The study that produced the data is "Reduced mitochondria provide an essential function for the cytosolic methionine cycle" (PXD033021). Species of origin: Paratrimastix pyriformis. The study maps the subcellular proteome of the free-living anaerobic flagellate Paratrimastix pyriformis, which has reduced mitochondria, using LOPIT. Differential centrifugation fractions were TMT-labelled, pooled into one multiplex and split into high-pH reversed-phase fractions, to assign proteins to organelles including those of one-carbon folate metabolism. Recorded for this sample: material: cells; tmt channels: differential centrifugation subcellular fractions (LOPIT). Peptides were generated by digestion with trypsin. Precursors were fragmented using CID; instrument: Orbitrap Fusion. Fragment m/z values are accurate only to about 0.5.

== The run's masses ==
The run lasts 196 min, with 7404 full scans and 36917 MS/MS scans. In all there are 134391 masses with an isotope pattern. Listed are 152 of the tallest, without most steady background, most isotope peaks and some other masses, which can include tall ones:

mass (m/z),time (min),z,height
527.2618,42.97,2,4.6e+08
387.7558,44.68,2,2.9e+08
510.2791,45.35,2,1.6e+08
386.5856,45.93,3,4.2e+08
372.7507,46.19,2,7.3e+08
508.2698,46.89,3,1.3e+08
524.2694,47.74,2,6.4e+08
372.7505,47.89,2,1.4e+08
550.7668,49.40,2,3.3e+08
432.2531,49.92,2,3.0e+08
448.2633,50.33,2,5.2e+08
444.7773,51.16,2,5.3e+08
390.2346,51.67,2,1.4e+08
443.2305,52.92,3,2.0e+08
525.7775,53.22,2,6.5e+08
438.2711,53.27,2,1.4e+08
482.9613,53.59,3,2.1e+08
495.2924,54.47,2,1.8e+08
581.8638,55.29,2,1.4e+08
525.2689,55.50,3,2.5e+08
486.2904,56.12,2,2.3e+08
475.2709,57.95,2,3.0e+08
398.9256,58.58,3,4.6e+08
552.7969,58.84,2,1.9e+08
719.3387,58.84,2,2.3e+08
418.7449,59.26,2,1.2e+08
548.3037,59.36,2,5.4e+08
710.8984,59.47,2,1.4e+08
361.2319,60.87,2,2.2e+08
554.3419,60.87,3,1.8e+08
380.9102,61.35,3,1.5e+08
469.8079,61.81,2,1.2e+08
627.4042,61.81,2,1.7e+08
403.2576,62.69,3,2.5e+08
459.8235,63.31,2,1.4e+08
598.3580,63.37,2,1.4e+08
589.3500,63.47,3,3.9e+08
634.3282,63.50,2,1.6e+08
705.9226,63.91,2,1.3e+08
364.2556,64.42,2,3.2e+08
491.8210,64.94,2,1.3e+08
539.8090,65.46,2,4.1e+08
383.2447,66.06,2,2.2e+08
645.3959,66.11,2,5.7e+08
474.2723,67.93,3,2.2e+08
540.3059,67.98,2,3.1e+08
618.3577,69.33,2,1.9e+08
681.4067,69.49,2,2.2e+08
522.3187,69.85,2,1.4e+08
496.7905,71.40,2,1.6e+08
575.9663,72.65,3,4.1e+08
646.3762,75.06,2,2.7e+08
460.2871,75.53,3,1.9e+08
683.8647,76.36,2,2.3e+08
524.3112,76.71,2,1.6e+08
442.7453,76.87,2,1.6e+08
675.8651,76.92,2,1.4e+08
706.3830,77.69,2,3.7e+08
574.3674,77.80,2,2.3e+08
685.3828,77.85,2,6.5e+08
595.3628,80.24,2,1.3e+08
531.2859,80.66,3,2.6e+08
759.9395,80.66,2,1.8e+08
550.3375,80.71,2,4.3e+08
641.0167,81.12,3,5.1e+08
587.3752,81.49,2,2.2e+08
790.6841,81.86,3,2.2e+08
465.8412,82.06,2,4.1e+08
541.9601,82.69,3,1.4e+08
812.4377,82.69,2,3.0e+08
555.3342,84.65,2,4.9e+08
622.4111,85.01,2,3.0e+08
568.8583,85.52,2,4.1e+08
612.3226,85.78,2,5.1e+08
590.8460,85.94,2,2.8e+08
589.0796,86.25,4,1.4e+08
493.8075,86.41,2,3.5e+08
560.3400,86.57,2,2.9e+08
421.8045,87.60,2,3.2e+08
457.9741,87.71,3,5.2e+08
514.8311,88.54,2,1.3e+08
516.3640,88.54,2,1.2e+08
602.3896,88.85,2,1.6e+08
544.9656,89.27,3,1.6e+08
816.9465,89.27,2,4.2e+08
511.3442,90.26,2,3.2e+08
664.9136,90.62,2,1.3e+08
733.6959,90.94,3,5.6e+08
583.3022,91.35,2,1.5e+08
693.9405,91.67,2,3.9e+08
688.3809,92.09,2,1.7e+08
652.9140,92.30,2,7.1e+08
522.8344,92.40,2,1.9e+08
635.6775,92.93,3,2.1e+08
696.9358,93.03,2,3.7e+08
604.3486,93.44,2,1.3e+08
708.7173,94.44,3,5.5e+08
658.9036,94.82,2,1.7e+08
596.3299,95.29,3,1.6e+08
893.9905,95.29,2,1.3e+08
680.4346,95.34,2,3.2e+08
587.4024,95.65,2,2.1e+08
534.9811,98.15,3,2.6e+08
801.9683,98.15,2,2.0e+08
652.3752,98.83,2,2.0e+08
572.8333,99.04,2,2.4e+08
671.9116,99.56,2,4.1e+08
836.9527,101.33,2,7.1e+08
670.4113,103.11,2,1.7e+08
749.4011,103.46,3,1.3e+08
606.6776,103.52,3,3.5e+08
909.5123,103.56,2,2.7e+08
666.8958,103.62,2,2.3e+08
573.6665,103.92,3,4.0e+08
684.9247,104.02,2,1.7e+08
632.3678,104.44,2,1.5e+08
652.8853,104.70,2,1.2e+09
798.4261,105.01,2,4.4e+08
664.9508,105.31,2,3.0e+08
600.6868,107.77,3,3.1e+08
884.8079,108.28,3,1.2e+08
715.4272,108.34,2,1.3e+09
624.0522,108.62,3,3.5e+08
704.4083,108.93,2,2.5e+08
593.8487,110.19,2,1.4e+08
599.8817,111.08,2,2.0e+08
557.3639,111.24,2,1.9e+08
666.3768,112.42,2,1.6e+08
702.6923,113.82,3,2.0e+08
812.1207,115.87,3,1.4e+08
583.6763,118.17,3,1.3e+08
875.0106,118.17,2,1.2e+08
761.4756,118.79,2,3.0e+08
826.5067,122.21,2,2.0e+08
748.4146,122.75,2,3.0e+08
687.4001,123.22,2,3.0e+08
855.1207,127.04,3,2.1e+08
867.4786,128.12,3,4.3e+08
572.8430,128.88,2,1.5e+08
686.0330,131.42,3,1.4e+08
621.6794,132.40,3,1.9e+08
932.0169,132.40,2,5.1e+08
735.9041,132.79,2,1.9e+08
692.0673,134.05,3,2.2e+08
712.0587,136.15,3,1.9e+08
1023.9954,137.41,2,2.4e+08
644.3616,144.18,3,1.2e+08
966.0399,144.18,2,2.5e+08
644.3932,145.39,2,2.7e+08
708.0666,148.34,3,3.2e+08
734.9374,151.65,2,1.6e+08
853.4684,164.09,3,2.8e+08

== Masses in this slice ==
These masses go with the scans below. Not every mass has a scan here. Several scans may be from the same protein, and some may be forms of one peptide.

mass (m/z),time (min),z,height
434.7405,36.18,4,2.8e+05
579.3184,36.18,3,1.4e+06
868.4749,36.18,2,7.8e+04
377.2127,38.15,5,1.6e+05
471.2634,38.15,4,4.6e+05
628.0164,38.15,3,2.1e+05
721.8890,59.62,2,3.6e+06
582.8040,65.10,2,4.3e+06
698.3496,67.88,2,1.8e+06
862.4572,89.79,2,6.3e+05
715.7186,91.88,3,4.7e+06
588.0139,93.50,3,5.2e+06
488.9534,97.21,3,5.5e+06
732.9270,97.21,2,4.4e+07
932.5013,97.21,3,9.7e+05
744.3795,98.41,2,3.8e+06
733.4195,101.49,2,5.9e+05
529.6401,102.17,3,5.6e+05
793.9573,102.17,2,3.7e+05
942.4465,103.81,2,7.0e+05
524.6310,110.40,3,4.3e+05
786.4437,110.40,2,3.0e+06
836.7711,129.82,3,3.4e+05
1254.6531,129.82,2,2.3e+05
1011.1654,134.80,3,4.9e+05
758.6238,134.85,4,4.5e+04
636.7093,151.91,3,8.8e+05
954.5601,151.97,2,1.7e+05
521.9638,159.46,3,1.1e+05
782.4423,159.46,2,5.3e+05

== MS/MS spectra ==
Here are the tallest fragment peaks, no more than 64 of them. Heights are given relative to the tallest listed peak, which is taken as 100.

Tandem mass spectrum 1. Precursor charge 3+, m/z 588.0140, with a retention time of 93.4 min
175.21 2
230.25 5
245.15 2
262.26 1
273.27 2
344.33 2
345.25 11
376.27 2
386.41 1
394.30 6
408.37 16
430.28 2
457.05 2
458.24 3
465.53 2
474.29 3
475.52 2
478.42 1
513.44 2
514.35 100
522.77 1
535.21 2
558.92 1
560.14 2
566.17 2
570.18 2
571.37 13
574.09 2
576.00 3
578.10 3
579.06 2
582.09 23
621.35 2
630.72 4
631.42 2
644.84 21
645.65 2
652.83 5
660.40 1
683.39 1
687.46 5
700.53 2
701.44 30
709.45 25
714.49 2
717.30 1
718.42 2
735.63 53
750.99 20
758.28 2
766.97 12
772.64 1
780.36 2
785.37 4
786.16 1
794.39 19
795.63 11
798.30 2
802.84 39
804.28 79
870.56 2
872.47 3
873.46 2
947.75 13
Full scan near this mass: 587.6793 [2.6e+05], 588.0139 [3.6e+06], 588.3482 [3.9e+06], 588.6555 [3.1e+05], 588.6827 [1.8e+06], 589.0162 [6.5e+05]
Proposed peptide: [TMT6plex]-DIK[TMT6plex]PDNFLVSR
Probability correct: 0.99
Fragment assignments: 514.35 b5^2, 735.63 y6, 701.44 b8^2, 709.45 y10^2, 582.09 prec-H2O^3, 644.84 b7^2 or y9-NH3^2, 750.99 b9^2, 794.39 b10^2, 408.37 b3^2, 947.75 y8, 571.37 b6^2, 345.25 b1, 465.53 y8-H2O^2, 175.21 y1, 457.05 b4^2

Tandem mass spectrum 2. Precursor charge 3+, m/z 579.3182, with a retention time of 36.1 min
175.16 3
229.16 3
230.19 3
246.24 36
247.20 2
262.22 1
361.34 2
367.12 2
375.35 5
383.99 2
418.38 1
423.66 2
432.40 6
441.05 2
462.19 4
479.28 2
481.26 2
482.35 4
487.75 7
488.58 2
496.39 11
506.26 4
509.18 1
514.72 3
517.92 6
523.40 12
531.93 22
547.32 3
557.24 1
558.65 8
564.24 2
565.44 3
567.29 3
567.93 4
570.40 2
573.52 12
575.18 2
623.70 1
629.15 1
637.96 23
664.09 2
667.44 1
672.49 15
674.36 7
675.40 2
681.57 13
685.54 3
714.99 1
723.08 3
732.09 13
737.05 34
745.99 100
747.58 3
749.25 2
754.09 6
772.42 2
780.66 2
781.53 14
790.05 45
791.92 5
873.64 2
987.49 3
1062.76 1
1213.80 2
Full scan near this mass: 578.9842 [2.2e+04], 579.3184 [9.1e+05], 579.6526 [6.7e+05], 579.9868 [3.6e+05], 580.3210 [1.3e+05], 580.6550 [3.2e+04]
Proposed peptide: [TMT6plex]-HRPENQAVLSEAR
Probability correct: 0.99
Fragment assignments: 745.99 b11^2, 246.24 y2, 737.05 b11-H2O^2, 637.96 b9^2, 531.93 b7^2, 672.49 b10-H2O^2, 781.53 b12^2, 681.57 b10^2, 523.40 b2, 573.52 prec-H2O^3, 496.39 b6^2, 674.36 y6, 432.40 b5^2, 462.19 y4, 506.26 b2-NH3, 175.16 y1, 229.16 y2-NH3, 685.54 y12^2, 987.49 y9, 575.18 y5, 873.64 y8, 675.40 y6+i

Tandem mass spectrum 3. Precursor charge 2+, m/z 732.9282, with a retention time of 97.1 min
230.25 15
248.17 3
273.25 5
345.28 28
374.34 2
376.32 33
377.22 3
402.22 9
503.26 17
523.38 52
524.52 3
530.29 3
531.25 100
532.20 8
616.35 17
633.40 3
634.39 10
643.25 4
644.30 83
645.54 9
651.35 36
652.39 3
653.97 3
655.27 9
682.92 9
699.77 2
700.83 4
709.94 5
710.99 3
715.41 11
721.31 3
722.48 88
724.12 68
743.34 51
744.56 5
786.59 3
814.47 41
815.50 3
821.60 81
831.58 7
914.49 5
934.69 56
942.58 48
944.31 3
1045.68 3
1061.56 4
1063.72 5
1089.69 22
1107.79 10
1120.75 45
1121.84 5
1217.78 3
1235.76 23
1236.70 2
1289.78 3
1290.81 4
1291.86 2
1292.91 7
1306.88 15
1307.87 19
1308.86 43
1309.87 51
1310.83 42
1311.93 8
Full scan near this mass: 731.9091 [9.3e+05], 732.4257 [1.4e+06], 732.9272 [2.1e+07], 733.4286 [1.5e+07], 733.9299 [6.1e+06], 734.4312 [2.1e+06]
Proposed peptide: [TMT6plex]-DGEIVAQFK[TMT6plex]
Probability correct: 0.99
Fragment assignments: 531.25 b3, 722.48 y4, 644.30 b4, 821.60 y5, 724.12 prec-H2O^2, 934.69 y6, 523.38 y2, 743.34 b5, 942.58 b7, 1120.75 y8, 814.47 b6, 651.35 y3, 376.32 y1, 345.28 b1, 1089.69 b8, 616.35 a4, 503.26 a3, 715.41 a5, 634.39 y3-NH3, 402.22 b2, 532.20 b3+i, 1063.72 y7, 914.49 a7, 1121.84 y8+i, 1061.56 a8, 524.52 y2+i, 1045.68 y7-H2O, 633.40 y3-H2O, 815.50 b6+i, 652.39 y3+i, 786.59 a6, 377.22 y1+i, 374.34 a2

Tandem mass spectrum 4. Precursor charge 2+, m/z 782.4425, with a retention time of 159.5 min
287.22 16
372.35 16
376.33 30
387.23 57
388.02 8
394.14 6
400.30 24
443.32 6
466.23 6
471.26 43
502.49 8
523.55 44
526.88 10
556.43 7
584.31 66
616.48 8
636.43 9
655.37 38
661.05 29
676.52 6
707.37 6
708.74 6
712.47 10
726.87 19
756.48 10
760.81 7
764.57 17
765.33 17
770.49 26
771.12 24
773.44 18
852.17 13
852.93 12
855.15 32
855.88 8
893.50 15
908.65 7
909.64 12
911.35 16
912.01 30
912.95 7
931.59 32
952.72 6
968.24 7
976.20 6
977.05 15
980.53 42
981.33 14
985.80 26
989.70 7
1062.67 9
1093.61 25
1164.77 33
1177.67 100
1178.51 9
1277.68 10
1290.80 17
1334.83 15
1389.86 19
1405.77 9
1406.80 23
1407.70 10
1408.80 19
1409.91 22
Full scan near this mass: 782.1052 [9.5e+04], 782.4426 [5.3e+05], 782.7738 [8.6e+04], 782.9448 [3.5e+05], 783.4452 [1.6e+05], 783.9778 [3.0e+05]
Proposed peptide: [TMT6plex]-GLALAEFMDLVR
Probability correct: 0.99
Fragment assignments: 1177.67 b9, 584.31 b4, 387.23 y3, 471.26 b3, 980.53 y8, 655.37 b5, 1164.77 y10, 931.59 b7, 1093.61 y9, 400.30 b2, 1389.86 b11, 773.44 prec-H2O^2, 1290.80 b10, 287.22 b1, 372.35 a2, 981.33 y8+i, 909.64 y7, 1277.68 y11, 756.48 a6, 1062.67 b8, 1178.51 b9+i, 616.48 y5-NH3, 502.49 y4, 556.43 a4, 443.32 a3

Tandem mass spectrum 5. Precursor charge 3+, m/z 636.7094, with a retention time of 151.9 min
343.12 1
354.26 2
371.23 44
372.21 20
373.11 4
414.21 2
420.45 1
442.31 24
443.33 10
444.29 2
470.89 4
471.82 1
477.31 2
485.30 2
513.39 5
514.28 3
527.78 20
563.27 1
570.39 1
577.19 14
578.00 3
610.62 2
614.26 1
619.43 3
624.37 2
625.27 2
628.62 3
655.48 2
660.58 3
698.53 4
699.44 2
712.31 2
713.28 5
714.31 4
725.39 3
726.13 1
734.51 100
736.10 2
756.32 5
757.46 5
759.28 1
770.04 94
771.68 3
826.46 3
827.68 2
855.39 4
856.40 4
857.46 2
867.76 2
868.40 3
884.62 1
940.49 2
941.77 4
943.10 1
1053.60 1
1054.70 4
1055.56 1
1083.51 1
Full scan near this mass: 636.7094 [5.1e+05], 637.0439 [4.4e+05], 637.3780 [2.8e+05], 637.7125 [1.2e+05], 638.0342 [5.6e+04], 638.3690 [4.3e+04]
Proposed peptide: [TMT6plex]-ALAEVIGGIVDQAAPVR
Probability correct: 0.99
Fragment assignments: 371.23 y3, 442.31 y4, 527.78 b9^2, 577.19 b10^2, 756.32 y7, 713.28 b5, 698.53 b12^2, 855.39 y8, 470.89 b8^2, 826.46 b6, 485.30 b3, 940.49 b8, 414.21 b2, 625.27 b11-H2O^2, 1053.60 b9

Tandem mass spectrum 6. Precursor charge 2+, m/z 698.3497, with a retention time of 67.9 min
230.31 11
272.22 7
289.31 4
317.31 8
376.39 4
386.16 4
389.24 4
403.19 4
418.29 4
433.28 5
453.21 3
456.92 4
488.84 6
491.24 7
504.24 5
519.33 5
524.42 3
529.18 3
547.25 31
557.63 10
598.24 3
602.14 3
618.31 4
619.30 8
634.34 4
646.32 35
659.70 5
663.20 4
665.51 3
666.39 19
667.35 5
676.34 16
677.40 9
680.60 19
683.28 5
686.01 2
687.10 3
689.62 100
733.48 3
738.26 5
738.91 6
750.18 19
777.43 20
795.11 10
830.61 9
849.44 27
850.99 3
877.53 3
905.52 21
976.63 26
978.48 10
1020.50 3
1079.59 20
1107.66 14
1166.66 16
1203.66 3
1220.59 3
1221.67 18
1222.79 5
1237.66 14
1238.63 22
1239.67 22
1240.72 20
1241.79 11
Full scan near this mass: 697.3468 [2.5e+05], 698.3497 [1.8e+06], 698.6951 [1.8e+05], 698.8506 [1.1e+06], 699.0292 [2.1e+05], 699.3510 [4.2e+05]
Proposed peptide: [TMT6plex]-STEVMQAMNR
Probability correct: 0.99
Fragment assignments: 689.62 prec-H2O^2, 646.32 b4, 547.25 b3, 849.44 y7, 976.63 b7, 905.52 b6, 1079.59 y9, 777.43 b5, 750.18 y6, 1221.67 b9, 1107.66 b8, 978.48 y8, 619.30 y5, 317.31 b1, 272.22 y2-NH3, 491.24 y4, 1222.79 b9+i, 519.33 a3, 418.29 b2, 618.31 a4, 403.19 y3-NH3, 733.48 y6-NH3, 529.18 b3-H2O, 877.53 a6, 1203.66 b9-H2O

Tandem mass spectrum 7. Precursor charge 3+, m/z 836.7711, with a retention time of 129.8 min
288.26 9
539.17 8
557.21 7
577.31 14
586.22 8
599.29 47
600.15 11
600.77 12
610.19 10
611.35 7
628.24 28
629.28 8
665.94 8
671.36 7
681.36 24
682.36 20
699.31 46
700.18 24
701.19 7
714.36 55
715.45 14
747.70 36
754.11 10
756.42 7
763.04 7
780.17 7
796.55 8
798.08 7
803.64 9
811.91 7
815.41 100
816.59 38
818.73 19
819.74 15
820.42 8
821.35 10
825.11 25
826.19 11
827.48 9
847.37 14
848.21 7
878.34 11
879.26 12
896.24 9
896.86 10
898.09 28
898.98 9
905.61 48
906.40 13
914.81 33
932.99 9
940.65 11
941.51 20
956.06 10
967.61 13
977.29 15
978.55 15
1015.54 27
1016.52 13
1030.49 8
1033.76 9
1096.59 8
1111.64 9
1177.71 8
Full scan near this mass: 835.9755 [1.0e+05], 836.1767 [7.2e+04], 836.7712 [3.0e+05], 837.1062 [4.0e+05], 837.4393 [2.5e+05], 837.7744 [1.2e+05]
Proposed peptide: ITGTALAAPAFTSQYTVTDPDVLR
Probability correct: 0.99
Fragment assignments: 815.41 y7, 714.36 y6, 905.61 y16^2, 599.29 y5, 699.31 b8, 816.59 y7+i, 747.70 b15^2 or y13^2, 628.24 b7, 898.09 b18^2, 1015.54 y9, 700.18 b8+i, 681.36 b8-H2O, 847.37 b17^2, 715.45 y6+i, 1016.52 y9+i, 967.61 y18-H2O^2, 600.15 y5+i, 821.35 y14^2, 288.26 y2, 796.55 b9, 629.28 b7+i, 665.94 b14^2, 557.21 b6, 671.36 a8, 798.08 b16^2

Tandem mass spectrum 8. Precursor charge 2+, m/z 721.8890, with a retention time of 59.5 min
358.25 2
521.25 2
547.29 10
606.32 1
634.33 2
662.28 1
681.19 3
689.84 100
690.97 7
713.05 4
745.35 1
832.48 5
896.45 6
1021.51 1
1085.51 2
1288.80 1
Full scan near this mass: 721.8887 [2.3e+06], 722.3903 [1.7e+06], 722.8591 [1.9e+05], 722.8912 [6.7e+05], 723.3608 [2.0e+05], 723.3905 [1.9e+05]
Proposed peptide: [TMT6plex]-QYIM[Oxidation]DGNK[TMT6plex]
Probability correct: 0.99
Fragment assignments: 547.29 y3, 896.45 b5, 713.05 prec-H2O^2, 634.33 b3, 1085.51 y7, 521.25 b2, 662.28 y4, 606.32 a3

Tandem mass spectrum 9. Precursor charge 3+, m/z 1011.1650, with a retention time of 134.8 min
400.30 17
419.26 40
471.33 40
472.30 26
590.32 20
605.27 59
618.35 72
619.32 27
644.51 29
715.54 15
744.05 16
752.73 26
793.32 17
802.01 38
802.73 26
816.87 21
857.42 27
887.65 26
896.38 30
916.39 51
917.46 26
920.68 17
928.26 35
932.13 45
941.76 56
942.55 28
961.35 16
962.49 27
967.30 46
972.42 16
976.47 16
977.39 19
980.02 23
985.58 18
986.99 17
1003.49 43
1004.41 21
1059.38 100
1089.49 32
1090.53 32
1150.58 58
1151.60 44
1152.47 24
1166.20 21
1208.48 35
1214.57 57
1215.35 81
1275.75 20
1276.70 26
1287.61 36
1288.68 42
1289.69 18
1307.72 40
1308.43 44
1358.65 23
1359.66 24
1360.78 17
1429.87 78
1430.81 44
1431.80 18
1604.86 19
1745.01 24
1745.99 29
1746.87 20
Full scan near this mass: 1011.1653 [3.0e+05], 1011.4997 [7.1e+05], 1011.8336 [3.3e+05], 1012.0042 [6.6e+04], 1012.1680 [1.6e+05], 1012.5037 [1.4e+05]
Proposed peptide: [TMT6plex]-GIAFPTC[Carbamidomethyl]ISVNNVAAHFSPVDADEDR
Probability correct: 0.99
Fragment assignments: 618.35 b4, 605.27 y5, 1150.58 y10, 1214.57 b21^2, 941.76 b16^2, 916.39 y8, 1151.60 y10+i, 1003.49 y9, 419.26 y3, 471.33 b3, 802.01 b13^2, 1287.61 y11, 928.26 y17^2, 1089.49 b8, 1745.99 b15+i, 644.51 y11^2, 619.32 b4+i, 917.46 y8+i, 1359.66 y12+i, 1745.01 b15, 1358.65 y12, 1004.41 y9+i, 1275.75 b10, 400.30 b2, 972.42 y18^2, 976.47 b7, 715.54 y13^2 or b5

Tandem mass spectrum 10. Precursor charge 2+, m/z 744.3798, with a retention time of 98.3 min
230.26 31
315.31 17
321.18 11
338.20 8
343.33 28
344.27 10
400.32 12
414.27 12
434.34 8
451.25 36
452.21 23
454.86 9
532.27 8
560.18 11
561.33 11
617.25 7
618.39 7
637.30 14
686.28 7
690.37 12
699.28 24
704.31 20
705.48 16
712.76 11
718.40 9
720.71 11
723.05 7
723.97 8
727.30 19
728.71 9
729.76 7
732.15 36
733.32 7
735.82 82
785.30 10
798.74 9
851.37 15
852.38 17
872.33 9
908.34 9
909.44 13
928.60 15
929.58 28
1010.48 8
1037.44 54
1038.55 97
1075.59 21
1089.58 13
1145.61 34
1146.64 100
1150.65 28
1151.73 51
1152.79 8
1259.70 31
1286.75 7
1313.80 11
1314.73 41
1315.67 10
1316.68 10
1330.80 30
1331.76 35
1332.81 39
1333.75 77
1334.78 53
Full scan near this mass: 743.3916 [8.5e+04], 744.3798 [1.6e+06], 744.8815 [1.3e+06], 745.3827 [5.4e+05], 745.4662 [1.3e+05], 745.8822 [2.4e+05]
Proposed peptide: [TMT6plex]-LGC[Carbamidomethyl]GSFGEIYR
Probability correct: 0.99
Fragment assignments: 735.82 prec-H2O^2, 1037.44 b8, 451.25 y3, 1145.61 y10, 1150.65 b9, 343.33 b1, 704.31 b5, 315.31 a1, 928.60 y8, 851.37 b6, 637.30 y5, 400.32 b2, 321.18 y2-NH3, 1313.80 b10, 560.18 b3, 908.34 b7, 532.27 a3, 338.20 y2, 434.34 y3-NH3, 686.28 b5-H2O, 617.25 b4

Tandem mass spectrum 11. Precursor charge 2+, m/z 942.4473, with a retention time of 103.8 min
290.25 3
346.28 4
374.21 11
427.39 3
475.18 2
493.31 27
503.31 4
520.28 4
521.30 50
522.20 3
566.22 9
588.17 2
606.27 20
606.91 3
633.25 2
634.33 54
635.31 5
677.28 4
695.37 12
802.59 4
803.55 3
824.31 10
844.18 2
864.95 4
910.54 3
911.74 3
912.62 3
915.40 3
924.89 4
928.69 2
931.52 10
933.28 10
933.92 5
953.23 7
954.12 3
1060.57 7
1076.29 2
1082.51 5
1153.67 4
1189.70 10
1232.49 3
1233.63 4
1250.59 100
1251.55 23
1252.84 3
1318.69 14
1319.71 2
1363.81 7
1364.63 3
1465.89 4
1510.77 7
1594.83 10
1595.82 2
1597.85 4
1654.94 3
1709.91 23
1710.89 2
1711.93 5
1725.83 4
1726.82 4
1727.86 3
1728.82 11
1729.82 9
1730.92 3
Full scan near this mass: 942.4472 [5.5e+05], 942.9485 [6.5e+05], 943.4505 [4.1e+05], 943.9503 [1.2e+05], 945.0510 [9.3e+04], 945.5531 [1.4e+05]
Proposed peptide: [TMT6plex]-GSFIPAEEEEFEDR
Probability correct: 0.99
Fragment assignments: 1250.59 y10, 634.33 b4, 521.30 b3, 493.31 a3, 1251.55 y10+i, 1709.91 b13, 1318.69 b10, 695.37 y5, 374.21 b2, 933.28 prec-H2O^2, 824.31 y6, 1594.83 b12, 1189.70 b9, 931.52 b7, 566.22 y4, 1060.57 b8, 1510.77 y12, 1082.51 y8, 635.31 b4+i, 802.59 b6, 1597.85 y13, 1153.67 y9, 1465.89 b11, 1233.63 y10-NH3, 346.28 a2, 503.31 b3-H2O, 677.28 y5-H2O, 290.25 y2, 522.20 b3+i, 1232.49 y10-H2O, 1595.82 b12+i, 1319.71 b10+i, 1710.89 b13+i

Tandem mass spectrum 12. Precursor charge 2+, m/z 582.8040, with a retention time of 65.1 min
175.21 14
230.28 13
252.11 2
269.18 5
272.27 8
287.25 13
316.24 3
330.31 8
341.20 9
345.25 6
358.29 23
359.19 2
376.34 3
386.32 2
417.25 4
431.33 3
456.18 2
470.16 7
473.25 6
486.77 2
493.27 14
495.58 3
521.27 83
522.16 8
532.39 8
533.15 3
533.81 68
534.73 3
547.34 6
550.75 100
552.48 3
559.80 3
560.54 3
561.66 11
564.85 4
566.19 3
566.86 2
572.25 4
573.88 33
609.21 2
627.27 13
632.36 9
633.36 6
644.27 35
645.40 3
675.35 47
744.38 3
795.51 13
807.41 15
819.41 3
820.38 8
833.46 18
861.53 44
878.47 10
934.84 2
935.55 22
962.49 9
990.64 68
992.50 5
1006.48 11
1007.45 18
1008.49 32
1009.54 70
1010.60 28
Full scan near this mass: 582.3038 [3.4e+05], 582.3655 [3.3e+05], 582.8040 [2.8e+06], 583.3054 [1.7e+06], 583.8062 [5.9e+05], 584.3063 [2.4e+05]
Proposed peptide: [TMT6plex]-GAYPGWER
Probability correct: 0.99
Fragment assignments: 521.27 b3, 990.64 b7, 675.35 b5, 861.53 b6, 644.27 y5, 573.88 prec-H2O^2, 358.29 b2, 833.46 a6, 807.41 y6, 493.27 a3, 175.21 y1, 287.25 b1, 627.27 y5-NH3, 878.47 y7, 330.31 a2, 522.16 b3+i, 547.34 y4, 473.25 y3-NH3, 645.40 y5+i, 359.19 b2+i

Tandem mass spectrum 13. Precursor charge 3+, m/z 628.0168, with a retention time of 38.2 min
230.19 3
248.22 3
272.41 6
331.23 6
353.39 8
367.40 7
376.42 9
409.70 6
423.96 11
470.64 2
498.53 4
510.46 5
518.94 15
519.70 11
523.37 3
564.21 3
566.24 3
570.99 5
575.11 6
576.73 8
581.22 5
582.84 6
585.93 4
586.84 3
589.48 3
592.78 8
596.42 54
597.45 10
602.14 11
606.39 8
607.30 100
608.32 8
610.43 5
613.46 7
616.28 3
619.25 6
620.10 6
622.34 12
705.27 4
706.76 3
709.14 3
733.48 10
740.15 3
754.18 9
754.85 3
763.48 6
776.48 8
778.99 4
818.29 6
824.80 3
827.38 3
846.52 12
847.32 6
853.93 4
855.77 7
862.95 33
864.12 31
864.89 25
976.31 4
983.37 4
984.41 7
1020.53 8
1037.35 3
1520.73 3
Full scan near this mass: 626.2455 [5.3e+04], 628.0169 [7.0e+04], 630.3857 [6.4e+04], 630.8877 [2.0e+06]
Proposed peptide: [TMT6plex]-THQHIPYREDK[TMT6plex]
Probability correct: 0.95
Fragment assignments: 596.42 b3, 518.94 y6^2, 622.34 prec-H2O^3, 846.52 b5, 423.96 b5^2, 597.45 b3+i, 733.48 b4, 376.42 y1, 754.18 b10^2, 776.48 y4, 367.40 b4^2, 847.32 b5+i, 331.23 b1

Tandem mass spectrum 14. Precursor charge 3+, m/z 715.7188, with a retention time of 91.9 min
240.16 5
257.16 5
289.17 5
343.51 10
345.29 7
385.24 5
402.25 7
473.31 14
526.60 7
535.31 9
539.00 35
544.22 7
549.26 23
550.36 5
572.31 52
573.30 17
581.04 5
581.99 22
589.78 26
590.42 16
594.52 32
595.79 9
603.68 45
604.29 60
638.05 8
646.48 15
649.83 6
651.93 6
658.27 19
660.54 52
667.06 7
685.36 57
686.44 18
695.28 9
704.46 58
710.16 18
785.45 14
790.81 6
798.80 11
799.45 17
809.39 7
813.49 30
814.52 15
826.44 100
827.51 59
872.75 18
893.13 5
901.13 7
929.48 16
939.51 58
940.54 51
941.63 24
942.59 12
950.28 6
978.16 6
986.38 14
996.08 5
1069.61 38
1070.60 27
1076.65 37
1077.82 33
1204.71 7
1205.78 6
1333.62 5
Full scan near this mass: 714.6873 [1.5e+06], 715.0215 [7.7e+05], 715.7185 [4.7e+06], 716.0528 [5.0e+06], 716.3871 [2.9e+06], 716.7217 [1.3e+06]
Proposed peptide: [TMT6plex]-DQVIQQQHINYFLNR
Probability correct: 0.99
Fragment assignments: 826.44 y6, 604.29 b8^2, 827.51 y6+i, 939.51 y7, 685.36 b4, 572.31 b3, 660.54 b9^2, 1069.61 b7, 1076.65 y8, 539.00 y8^2, 813.49 b5, 1070.60 b7+i, 549.26 y4, 872.75 b12^2, 686.44 b4+i, 573.30 b3+i, 929.48 b13^2, 814.52 b5+i, 986.38 b14^2, 473.31 b2, 785.45 a5, 798.80 b11^2, 695.28 y5-NH3, 535.31 b7^2, 345.29 b1, 402.25 y3, 667.06 y10^2, 901.13 y14^2, 809.39 y6-NH3, 1204.71 y9, 1205.78 y9+i, 550.36 y4+i, 385.24 y3-NH3, 289.17 y2

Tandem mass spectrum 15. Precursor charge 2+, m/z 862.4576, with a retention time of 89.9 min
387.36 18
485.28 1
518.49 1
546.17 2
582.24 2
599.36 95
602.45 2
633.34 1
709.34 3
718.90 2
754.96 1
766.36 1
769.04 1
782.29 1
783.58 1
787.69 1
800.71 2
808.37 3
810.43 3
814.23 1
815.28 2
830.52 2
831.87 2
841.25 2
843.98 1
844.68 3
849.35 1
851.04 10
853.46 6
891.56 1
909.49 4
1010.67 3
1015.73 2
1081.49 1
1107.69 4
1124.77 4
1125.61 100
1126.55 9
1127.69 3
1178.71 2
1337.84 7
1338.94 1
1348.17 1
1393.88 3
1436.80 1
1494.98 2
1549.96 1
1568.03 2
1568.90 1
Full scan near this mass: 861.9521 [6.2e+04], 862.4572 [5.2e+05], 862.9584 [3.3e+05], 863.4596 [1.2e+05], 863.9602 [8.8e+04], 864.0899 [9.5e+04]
Proposed peptide: [TMT6plex]-TSQYTVTDPDVLR
Probability correct: 0.99
Fragment assignments: 1125.61 b8, 599.36 y5, 387.36 y3, 1126.55 b8+i, 1337.84 b10, 853.46 prec-H2O^2, 909.49 b6, 1107.69 b8-H2O, 810.43 b5, 1010.67 b7, 709.34 b4, 1393.88 y12, 546.17 b3, 582.24 y5-NH3, 1338.94 b10+i

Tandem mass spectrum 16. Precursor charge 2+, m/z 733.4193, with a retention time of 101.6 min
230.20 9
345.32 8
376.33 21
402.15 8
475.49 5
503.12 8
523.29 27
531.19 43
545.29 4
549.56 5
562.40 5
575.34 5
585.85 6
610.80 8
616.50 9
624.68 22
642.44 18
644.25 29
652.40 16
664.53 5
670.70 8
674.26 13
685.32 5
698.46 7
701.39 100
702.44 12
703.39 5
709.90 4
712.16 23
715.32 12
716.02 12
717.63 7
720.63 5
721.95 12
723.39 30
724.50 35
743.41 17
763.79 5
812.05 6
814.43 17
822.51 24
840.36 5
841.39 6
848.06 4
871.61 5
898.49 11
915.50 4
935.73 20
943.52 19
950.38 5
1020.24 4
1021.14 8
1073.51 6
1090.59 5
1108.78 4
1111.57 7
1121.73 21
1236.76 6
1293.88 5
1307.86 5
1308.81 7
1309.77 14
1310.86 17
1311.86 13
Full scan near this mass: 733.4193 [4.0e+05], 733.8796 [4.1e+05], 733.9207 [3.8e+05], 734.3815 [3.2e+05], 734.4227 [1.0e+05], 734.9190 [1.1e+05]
Relative to scan 3, this peptide measures about 0.98 Da heavier. The peaks in common include scan 3's b1, b2, b3, b4, b5, b6, y1 and y2.
Proposed peptide: [TMT6plex]-DGEIVAQ[Deamidated]FK[TMT6plex]
Probability correct: 0.99
Fragment assignments: 531.19 b3, 724.50 prec-H2O^2, 723.39 y4, 644.25 b4, 523.29 y2, 822.51 y5, 376.33 y1, 1121.73 y8, 935.73 y6, 943.52 b7, 814.43 b6, 743.41 b5, 652.40 y3, 402.15 b2, 345.32 b1, 1073.51 b8-NH3, 1090.59 b8, 915.50 a7

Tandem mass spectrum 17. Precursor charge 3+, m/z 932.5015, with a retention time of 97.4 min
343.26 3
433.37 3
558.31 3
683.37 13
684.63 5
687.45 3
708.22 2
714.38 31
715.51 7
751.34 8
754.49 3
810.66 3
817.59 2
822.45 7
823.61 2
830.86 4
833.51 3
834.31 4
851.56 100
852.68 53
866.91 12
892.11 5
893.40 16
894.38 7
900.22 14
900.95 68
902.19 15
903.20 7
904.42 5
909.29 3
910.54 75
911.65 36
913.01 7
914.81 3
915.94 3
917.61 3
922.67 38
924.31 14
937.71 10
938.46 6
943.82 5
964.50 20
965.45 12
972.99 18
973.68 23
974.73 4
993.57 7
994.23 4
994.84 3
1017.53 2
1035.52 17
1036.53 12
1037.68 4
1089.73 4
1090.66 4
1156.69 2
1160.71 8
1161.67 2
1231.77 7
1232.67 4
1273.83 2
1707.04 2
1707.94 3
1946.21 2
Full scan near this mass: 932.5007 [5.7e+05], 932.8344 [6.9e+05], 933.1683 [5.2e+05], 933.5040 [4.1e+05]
Proposed peptide: [TMT6plex]-QEAGVPVPPPATATDAAAAPAPATAPAR
Probability correct: 0.90
Fragment assignments: 851.56 y9, 910.54 b7, 852.68 y9+i, 922.67 y10, 911.65 b7+i, 714.38 b5, 964.50 b19-H2O^2 or b19-NH3^2, 972.99 b19^2, 683.37 y7, 866.91 b16^2, 937.71 b18^2, 993.57 y11, 715.51 b5+i, 830.86 b15^2, 343.26 y3, 558.31 b3, 833.51 y9-H2O, 754.49 y8

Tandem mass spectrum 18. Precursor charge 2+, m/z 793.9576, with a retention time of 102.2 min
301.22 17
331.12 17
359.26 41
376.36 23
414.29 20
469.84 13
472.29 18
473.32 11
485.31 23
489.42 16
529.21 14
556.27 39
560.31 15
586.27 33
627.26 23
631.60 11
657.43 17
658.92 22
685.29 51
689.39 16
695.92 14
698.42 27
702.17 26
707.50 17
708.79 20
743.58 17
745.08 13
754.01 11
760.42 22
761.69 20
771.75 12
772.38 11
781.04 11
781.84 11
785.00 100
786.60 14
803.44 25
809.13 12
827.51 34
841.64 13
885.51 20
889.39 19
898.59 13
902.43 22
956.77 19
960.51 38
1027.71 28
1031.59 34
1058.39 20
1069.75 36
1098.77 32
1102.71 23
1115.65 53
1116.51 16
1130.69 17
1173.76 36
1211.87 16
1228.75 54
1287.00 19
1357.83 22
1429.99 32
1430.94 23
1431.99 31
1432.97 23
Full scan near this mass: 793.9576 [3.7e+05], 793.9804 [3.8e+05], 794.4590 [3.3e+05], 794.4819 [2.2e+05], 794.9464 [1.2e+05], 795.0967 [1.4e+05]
Proposed peptide: [TMT6plex]-EIGGVVTAITNQR
Probability correct: 0.99
Fragment assignments: 785.00 prec-H2O^2, 1228.75 y12, 1115.65 y11, 685.29 b5, 359.26 b1, 1069.75 b9, 586.27 b4, 702.17 y6, 803.44 y7, 902.43 y8, 1058.39 y10, 885.51 b7, 956.77 b8, 472.29 b2, 657.43 a5, 331.12 a1, 1116.51 y11+i, 529.21 b3, 631.60 y5

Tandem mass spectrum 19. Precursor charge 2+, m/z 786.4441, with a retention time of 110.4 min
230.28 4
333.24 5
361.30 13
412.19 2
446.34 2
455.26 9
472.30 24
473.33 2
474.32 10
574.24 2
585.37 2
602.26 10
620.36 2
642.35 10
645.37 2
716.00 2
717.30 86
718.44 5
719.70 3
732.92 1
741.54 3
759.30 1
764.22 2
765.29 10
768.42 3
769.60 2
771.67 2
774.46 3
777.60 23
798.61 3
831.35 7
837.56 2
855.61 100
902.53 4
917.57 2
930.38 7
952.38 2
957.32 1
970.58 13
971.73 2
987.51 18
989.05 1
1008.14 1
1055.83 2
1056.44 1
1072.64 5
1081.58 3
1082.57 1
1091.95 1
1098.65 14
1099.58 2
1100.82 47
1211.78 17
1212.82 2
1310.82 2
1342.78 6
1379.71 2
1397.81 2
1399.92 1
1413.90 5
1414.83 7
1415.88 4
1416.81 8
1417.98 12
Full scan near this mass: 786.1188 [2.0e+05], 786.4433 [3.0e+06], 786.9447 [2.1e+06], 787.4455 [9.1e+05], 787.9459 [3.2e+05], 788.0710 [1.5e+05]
Proposed peptide: [TMT6plex]-MLQDGGVGIPLSR
Probability correct: 0.99
Fragment assignments: 855.61 y9, 717.30 b4, 1100.82 b9, 472.30 y4, 777.60 prec-H2O^2, 987.51 b8, 1211.78 y12, 1098.65 y11, 361.30 b1, 970.58 y10, 602.26 b3, 642.35 y6, 474.32 b2, 455.26 y4-NH3, 930.38 b7, 831.35 b6, 1072.64 a9, 718.44 b4+i, 333.24 a1, 902.53 a7, 774.46 b5, 1081.58 y11-NH3, 741.54 y7, 798.61 y8, 1310.82 b11, 1099.58 y11+i, 1397.81 b12, 971.73 y10+i, 1212.82 y12+i, 473.33 y4+i

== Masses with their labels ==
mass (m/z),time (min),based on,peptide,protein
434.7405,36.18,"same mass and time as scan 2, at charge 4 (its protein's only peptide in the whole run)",[TMT6plex]-HRPENQAVLSEAR,Uncharacterized protein (A0ABQ8UJJ6) (rests on one peptide)
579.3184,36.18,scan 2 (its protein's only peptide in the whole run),[TMT6plex]-HRPENQAVLSEAR,Uncharacterized protein (A0ABQ8UJJ6) (rests on one peptide)
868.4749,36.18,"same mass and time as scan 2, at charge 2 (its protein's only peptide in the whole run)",[TMT6plex]-HRPENQAVLSEAR,Uncharacterized protein (A0ABQ8UJJ6) (rests on one peptide)
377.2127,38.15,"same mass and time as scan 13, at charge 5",[TMT6plex]-THQHIPYREDK[TMT6plex],non-specific serine/threonine protein kinase (A0ABQ8UTM3)
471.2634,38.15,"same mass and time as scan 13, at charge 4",[TMT6plex]-THQHIPYREDK[TMT6plex],non-specific serine/threonine protein kinase (A0ABQ8UTM3)
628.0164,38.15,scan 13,[TMT6plex]-THQHIPYREDK[TMT6plex],non-specific serine/threonine protein kinase (A0ABQ8UTM3)
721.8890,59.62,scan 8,[TMT6plex]-QYIM[Oxidation]DGNK[TMT6plex],ERBB-3 BINDING PROTEIN 1 (A0ABQ8UAZ9)
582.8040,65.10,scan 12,[TMT6plex]-GAYPGWER,non-specific serine/threonine protein kinase (A0ABQ8UTM3)
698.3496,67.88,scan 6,[TMT6plex]-STEVMQAMNR,Charged multivesicular body protein 3 (A0ABQ8UUL9)
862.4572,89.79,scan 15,[TMT6plex]-TSQYTVTDPDVLR,ERBB-3 BINDING PROTEIN 1 (A0ABQ8UAZ9)
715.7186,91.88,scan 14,[TMT6plex]-DQVIQQQHINYFLNR,non-specific serine/threonine protein kinase (A0ABQ8UTM3)
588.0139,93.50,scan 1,[TMT6plex]-DIK[TMT6plex]PDNFLVSR,non-specific serine/threonine protein kinase (A0ABQ8UTM3)
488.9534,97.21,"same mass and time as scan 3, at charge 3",[TMT6plex]-DGEIVAQFK[TMT6plex],ERBB-3 BINDING PROTEIN 1 (A0ABQ8UAZ9)
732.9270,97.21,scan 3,[TMT6plex]-DGEIVAQFK[TMT6plex],ERBB-3 BINDING PROTEIN 1 (A0ABQ8UAZ9)
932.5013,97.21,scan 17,[TMT6plex]-QEAGVPVPPPATATDAAAAPAPATAPAR,non-specific serine/threonine protein kinase (A0ABQ8UTM3)
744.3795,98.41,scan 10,[TMT6plex]-LGC[Carbamidomethyl]GSFGEIYR,non-specific serine/threonine protein kinase (A0ABQ8UTM3)
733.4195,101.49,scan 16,[TMT6plex]-DGEIVAQ[Deamidated]FK[TMT6plex],ERBB-3 BINDING PROTEIN 1 (A0ABQ8UAZ9)
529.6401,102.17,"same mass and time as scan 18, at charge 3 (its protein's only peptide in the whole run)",[TMT6plex]-EIGGVVTAITNQR,Eukaryotic translation initiation factor 3 30 kDa subunit (A0ABQ8UHV4) (rests on one peptide)
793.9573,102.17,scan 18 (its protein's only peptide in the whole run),[TMT6plex]-EIGGVVTAITNQR,Eukaryotic translation initiation factor 3 30 kDa subunit (A0ABQ8UHV4) (rests on one peptide)
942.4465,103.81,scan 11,[TMT6plex]-GSFIPAEEEEFEDR,non-specific serine/threonine protein kinase (A0ABQ8UTM3)
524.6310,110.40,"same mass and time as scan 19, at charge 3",[TMT6plex]-MLQDGGVGIPLSR,non-specific serine/threonine protein kinase (A0ABQ8UTM3)
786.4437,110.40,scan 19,[TMT6plex]-MLQDGGVGIPLSR,non-specific serine/threonine protein kinase (A0ABQ8UTM3)
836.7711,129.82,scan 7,ITGTALAAPAFTSQYTVTDPDVLR,ERBB-3 BINDING PROTEIN 1 (A0ABQ8UAZ9)
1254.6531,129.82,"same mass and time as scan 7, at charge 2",ITGTALAAPAFTSQYTVTDPDVLR,ERBB-3 BINDING PROTEIN 1 (A0ABQ8UAZ9)
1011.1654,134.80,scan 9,[TMT6plex]-GIAFPTC[Carbamidomethyl]ISVNNVAAHFSPVDADEDR,ERBB-3 BINDING PROTEIN 1 (A0ABQ8UAZ9)
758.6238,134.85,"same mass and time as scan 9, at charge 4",[TMT6plex]-GIAFPTC[Carbamidomethyl]ISVNNVAAHFSPVDADEDR,ERBB-3 BINDING PROTEIN 1 (A0ABQ8UAZ9)
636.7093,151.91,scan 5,[TMT6plex]-ALAEVIGGIVDQAAPVR,Charged multivesicular body protein 3 (A0ABQ8UUL9)
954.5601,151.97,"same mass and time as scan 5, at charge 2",[TMT6plex]-ALAEVIGGIVDQAAPVR,Charged multivesicular body protein 3 (A0ABQ8UUL9)
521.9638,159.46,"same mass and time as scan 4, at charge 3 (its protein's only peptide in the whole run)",[TMT6plex]-GLALAEFMDLVR,Centrosomal protein of 44 kDa (A0ABQ8UJJ3) (rests on one peptide)
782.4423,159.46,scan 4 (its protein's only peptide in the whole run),[TMT6plex]-GLALAEFMDLVR,Centrosomal protein of 44 kDa (A0ABQ8UJJ3) (rests on one peptide)

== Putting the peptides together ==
- Scans 1, 10, 11, 12, 13, 14, 17 and 19: 8 peptides of non-specific serine/threonine protein kinase (PAPYR_1119, A0ABQ8UTM3). These scans cover residues 47-57, 90-102, 161-171, 194-204, 641-655, 821-828, 846-873 and 1079-1092 of its 1114 residues.
- Scans 3, 7, 8, 9, 15 and 16: 5 peptides of ERBB-3 BINDING PROTEIN 1 (PAPYR_8289, A0ABQ8UAZ9). These scans cover residues 157-182, 271-278, 388-396 and 409-432 of its 466 residues.
- Scans 5 and 6: 2 peptides of Charged multivesicular body protein 3 (PAPYR_1902, A0ABQ8UUL9). These scans cover residues 111-120 and 170-186 of its 217 residues.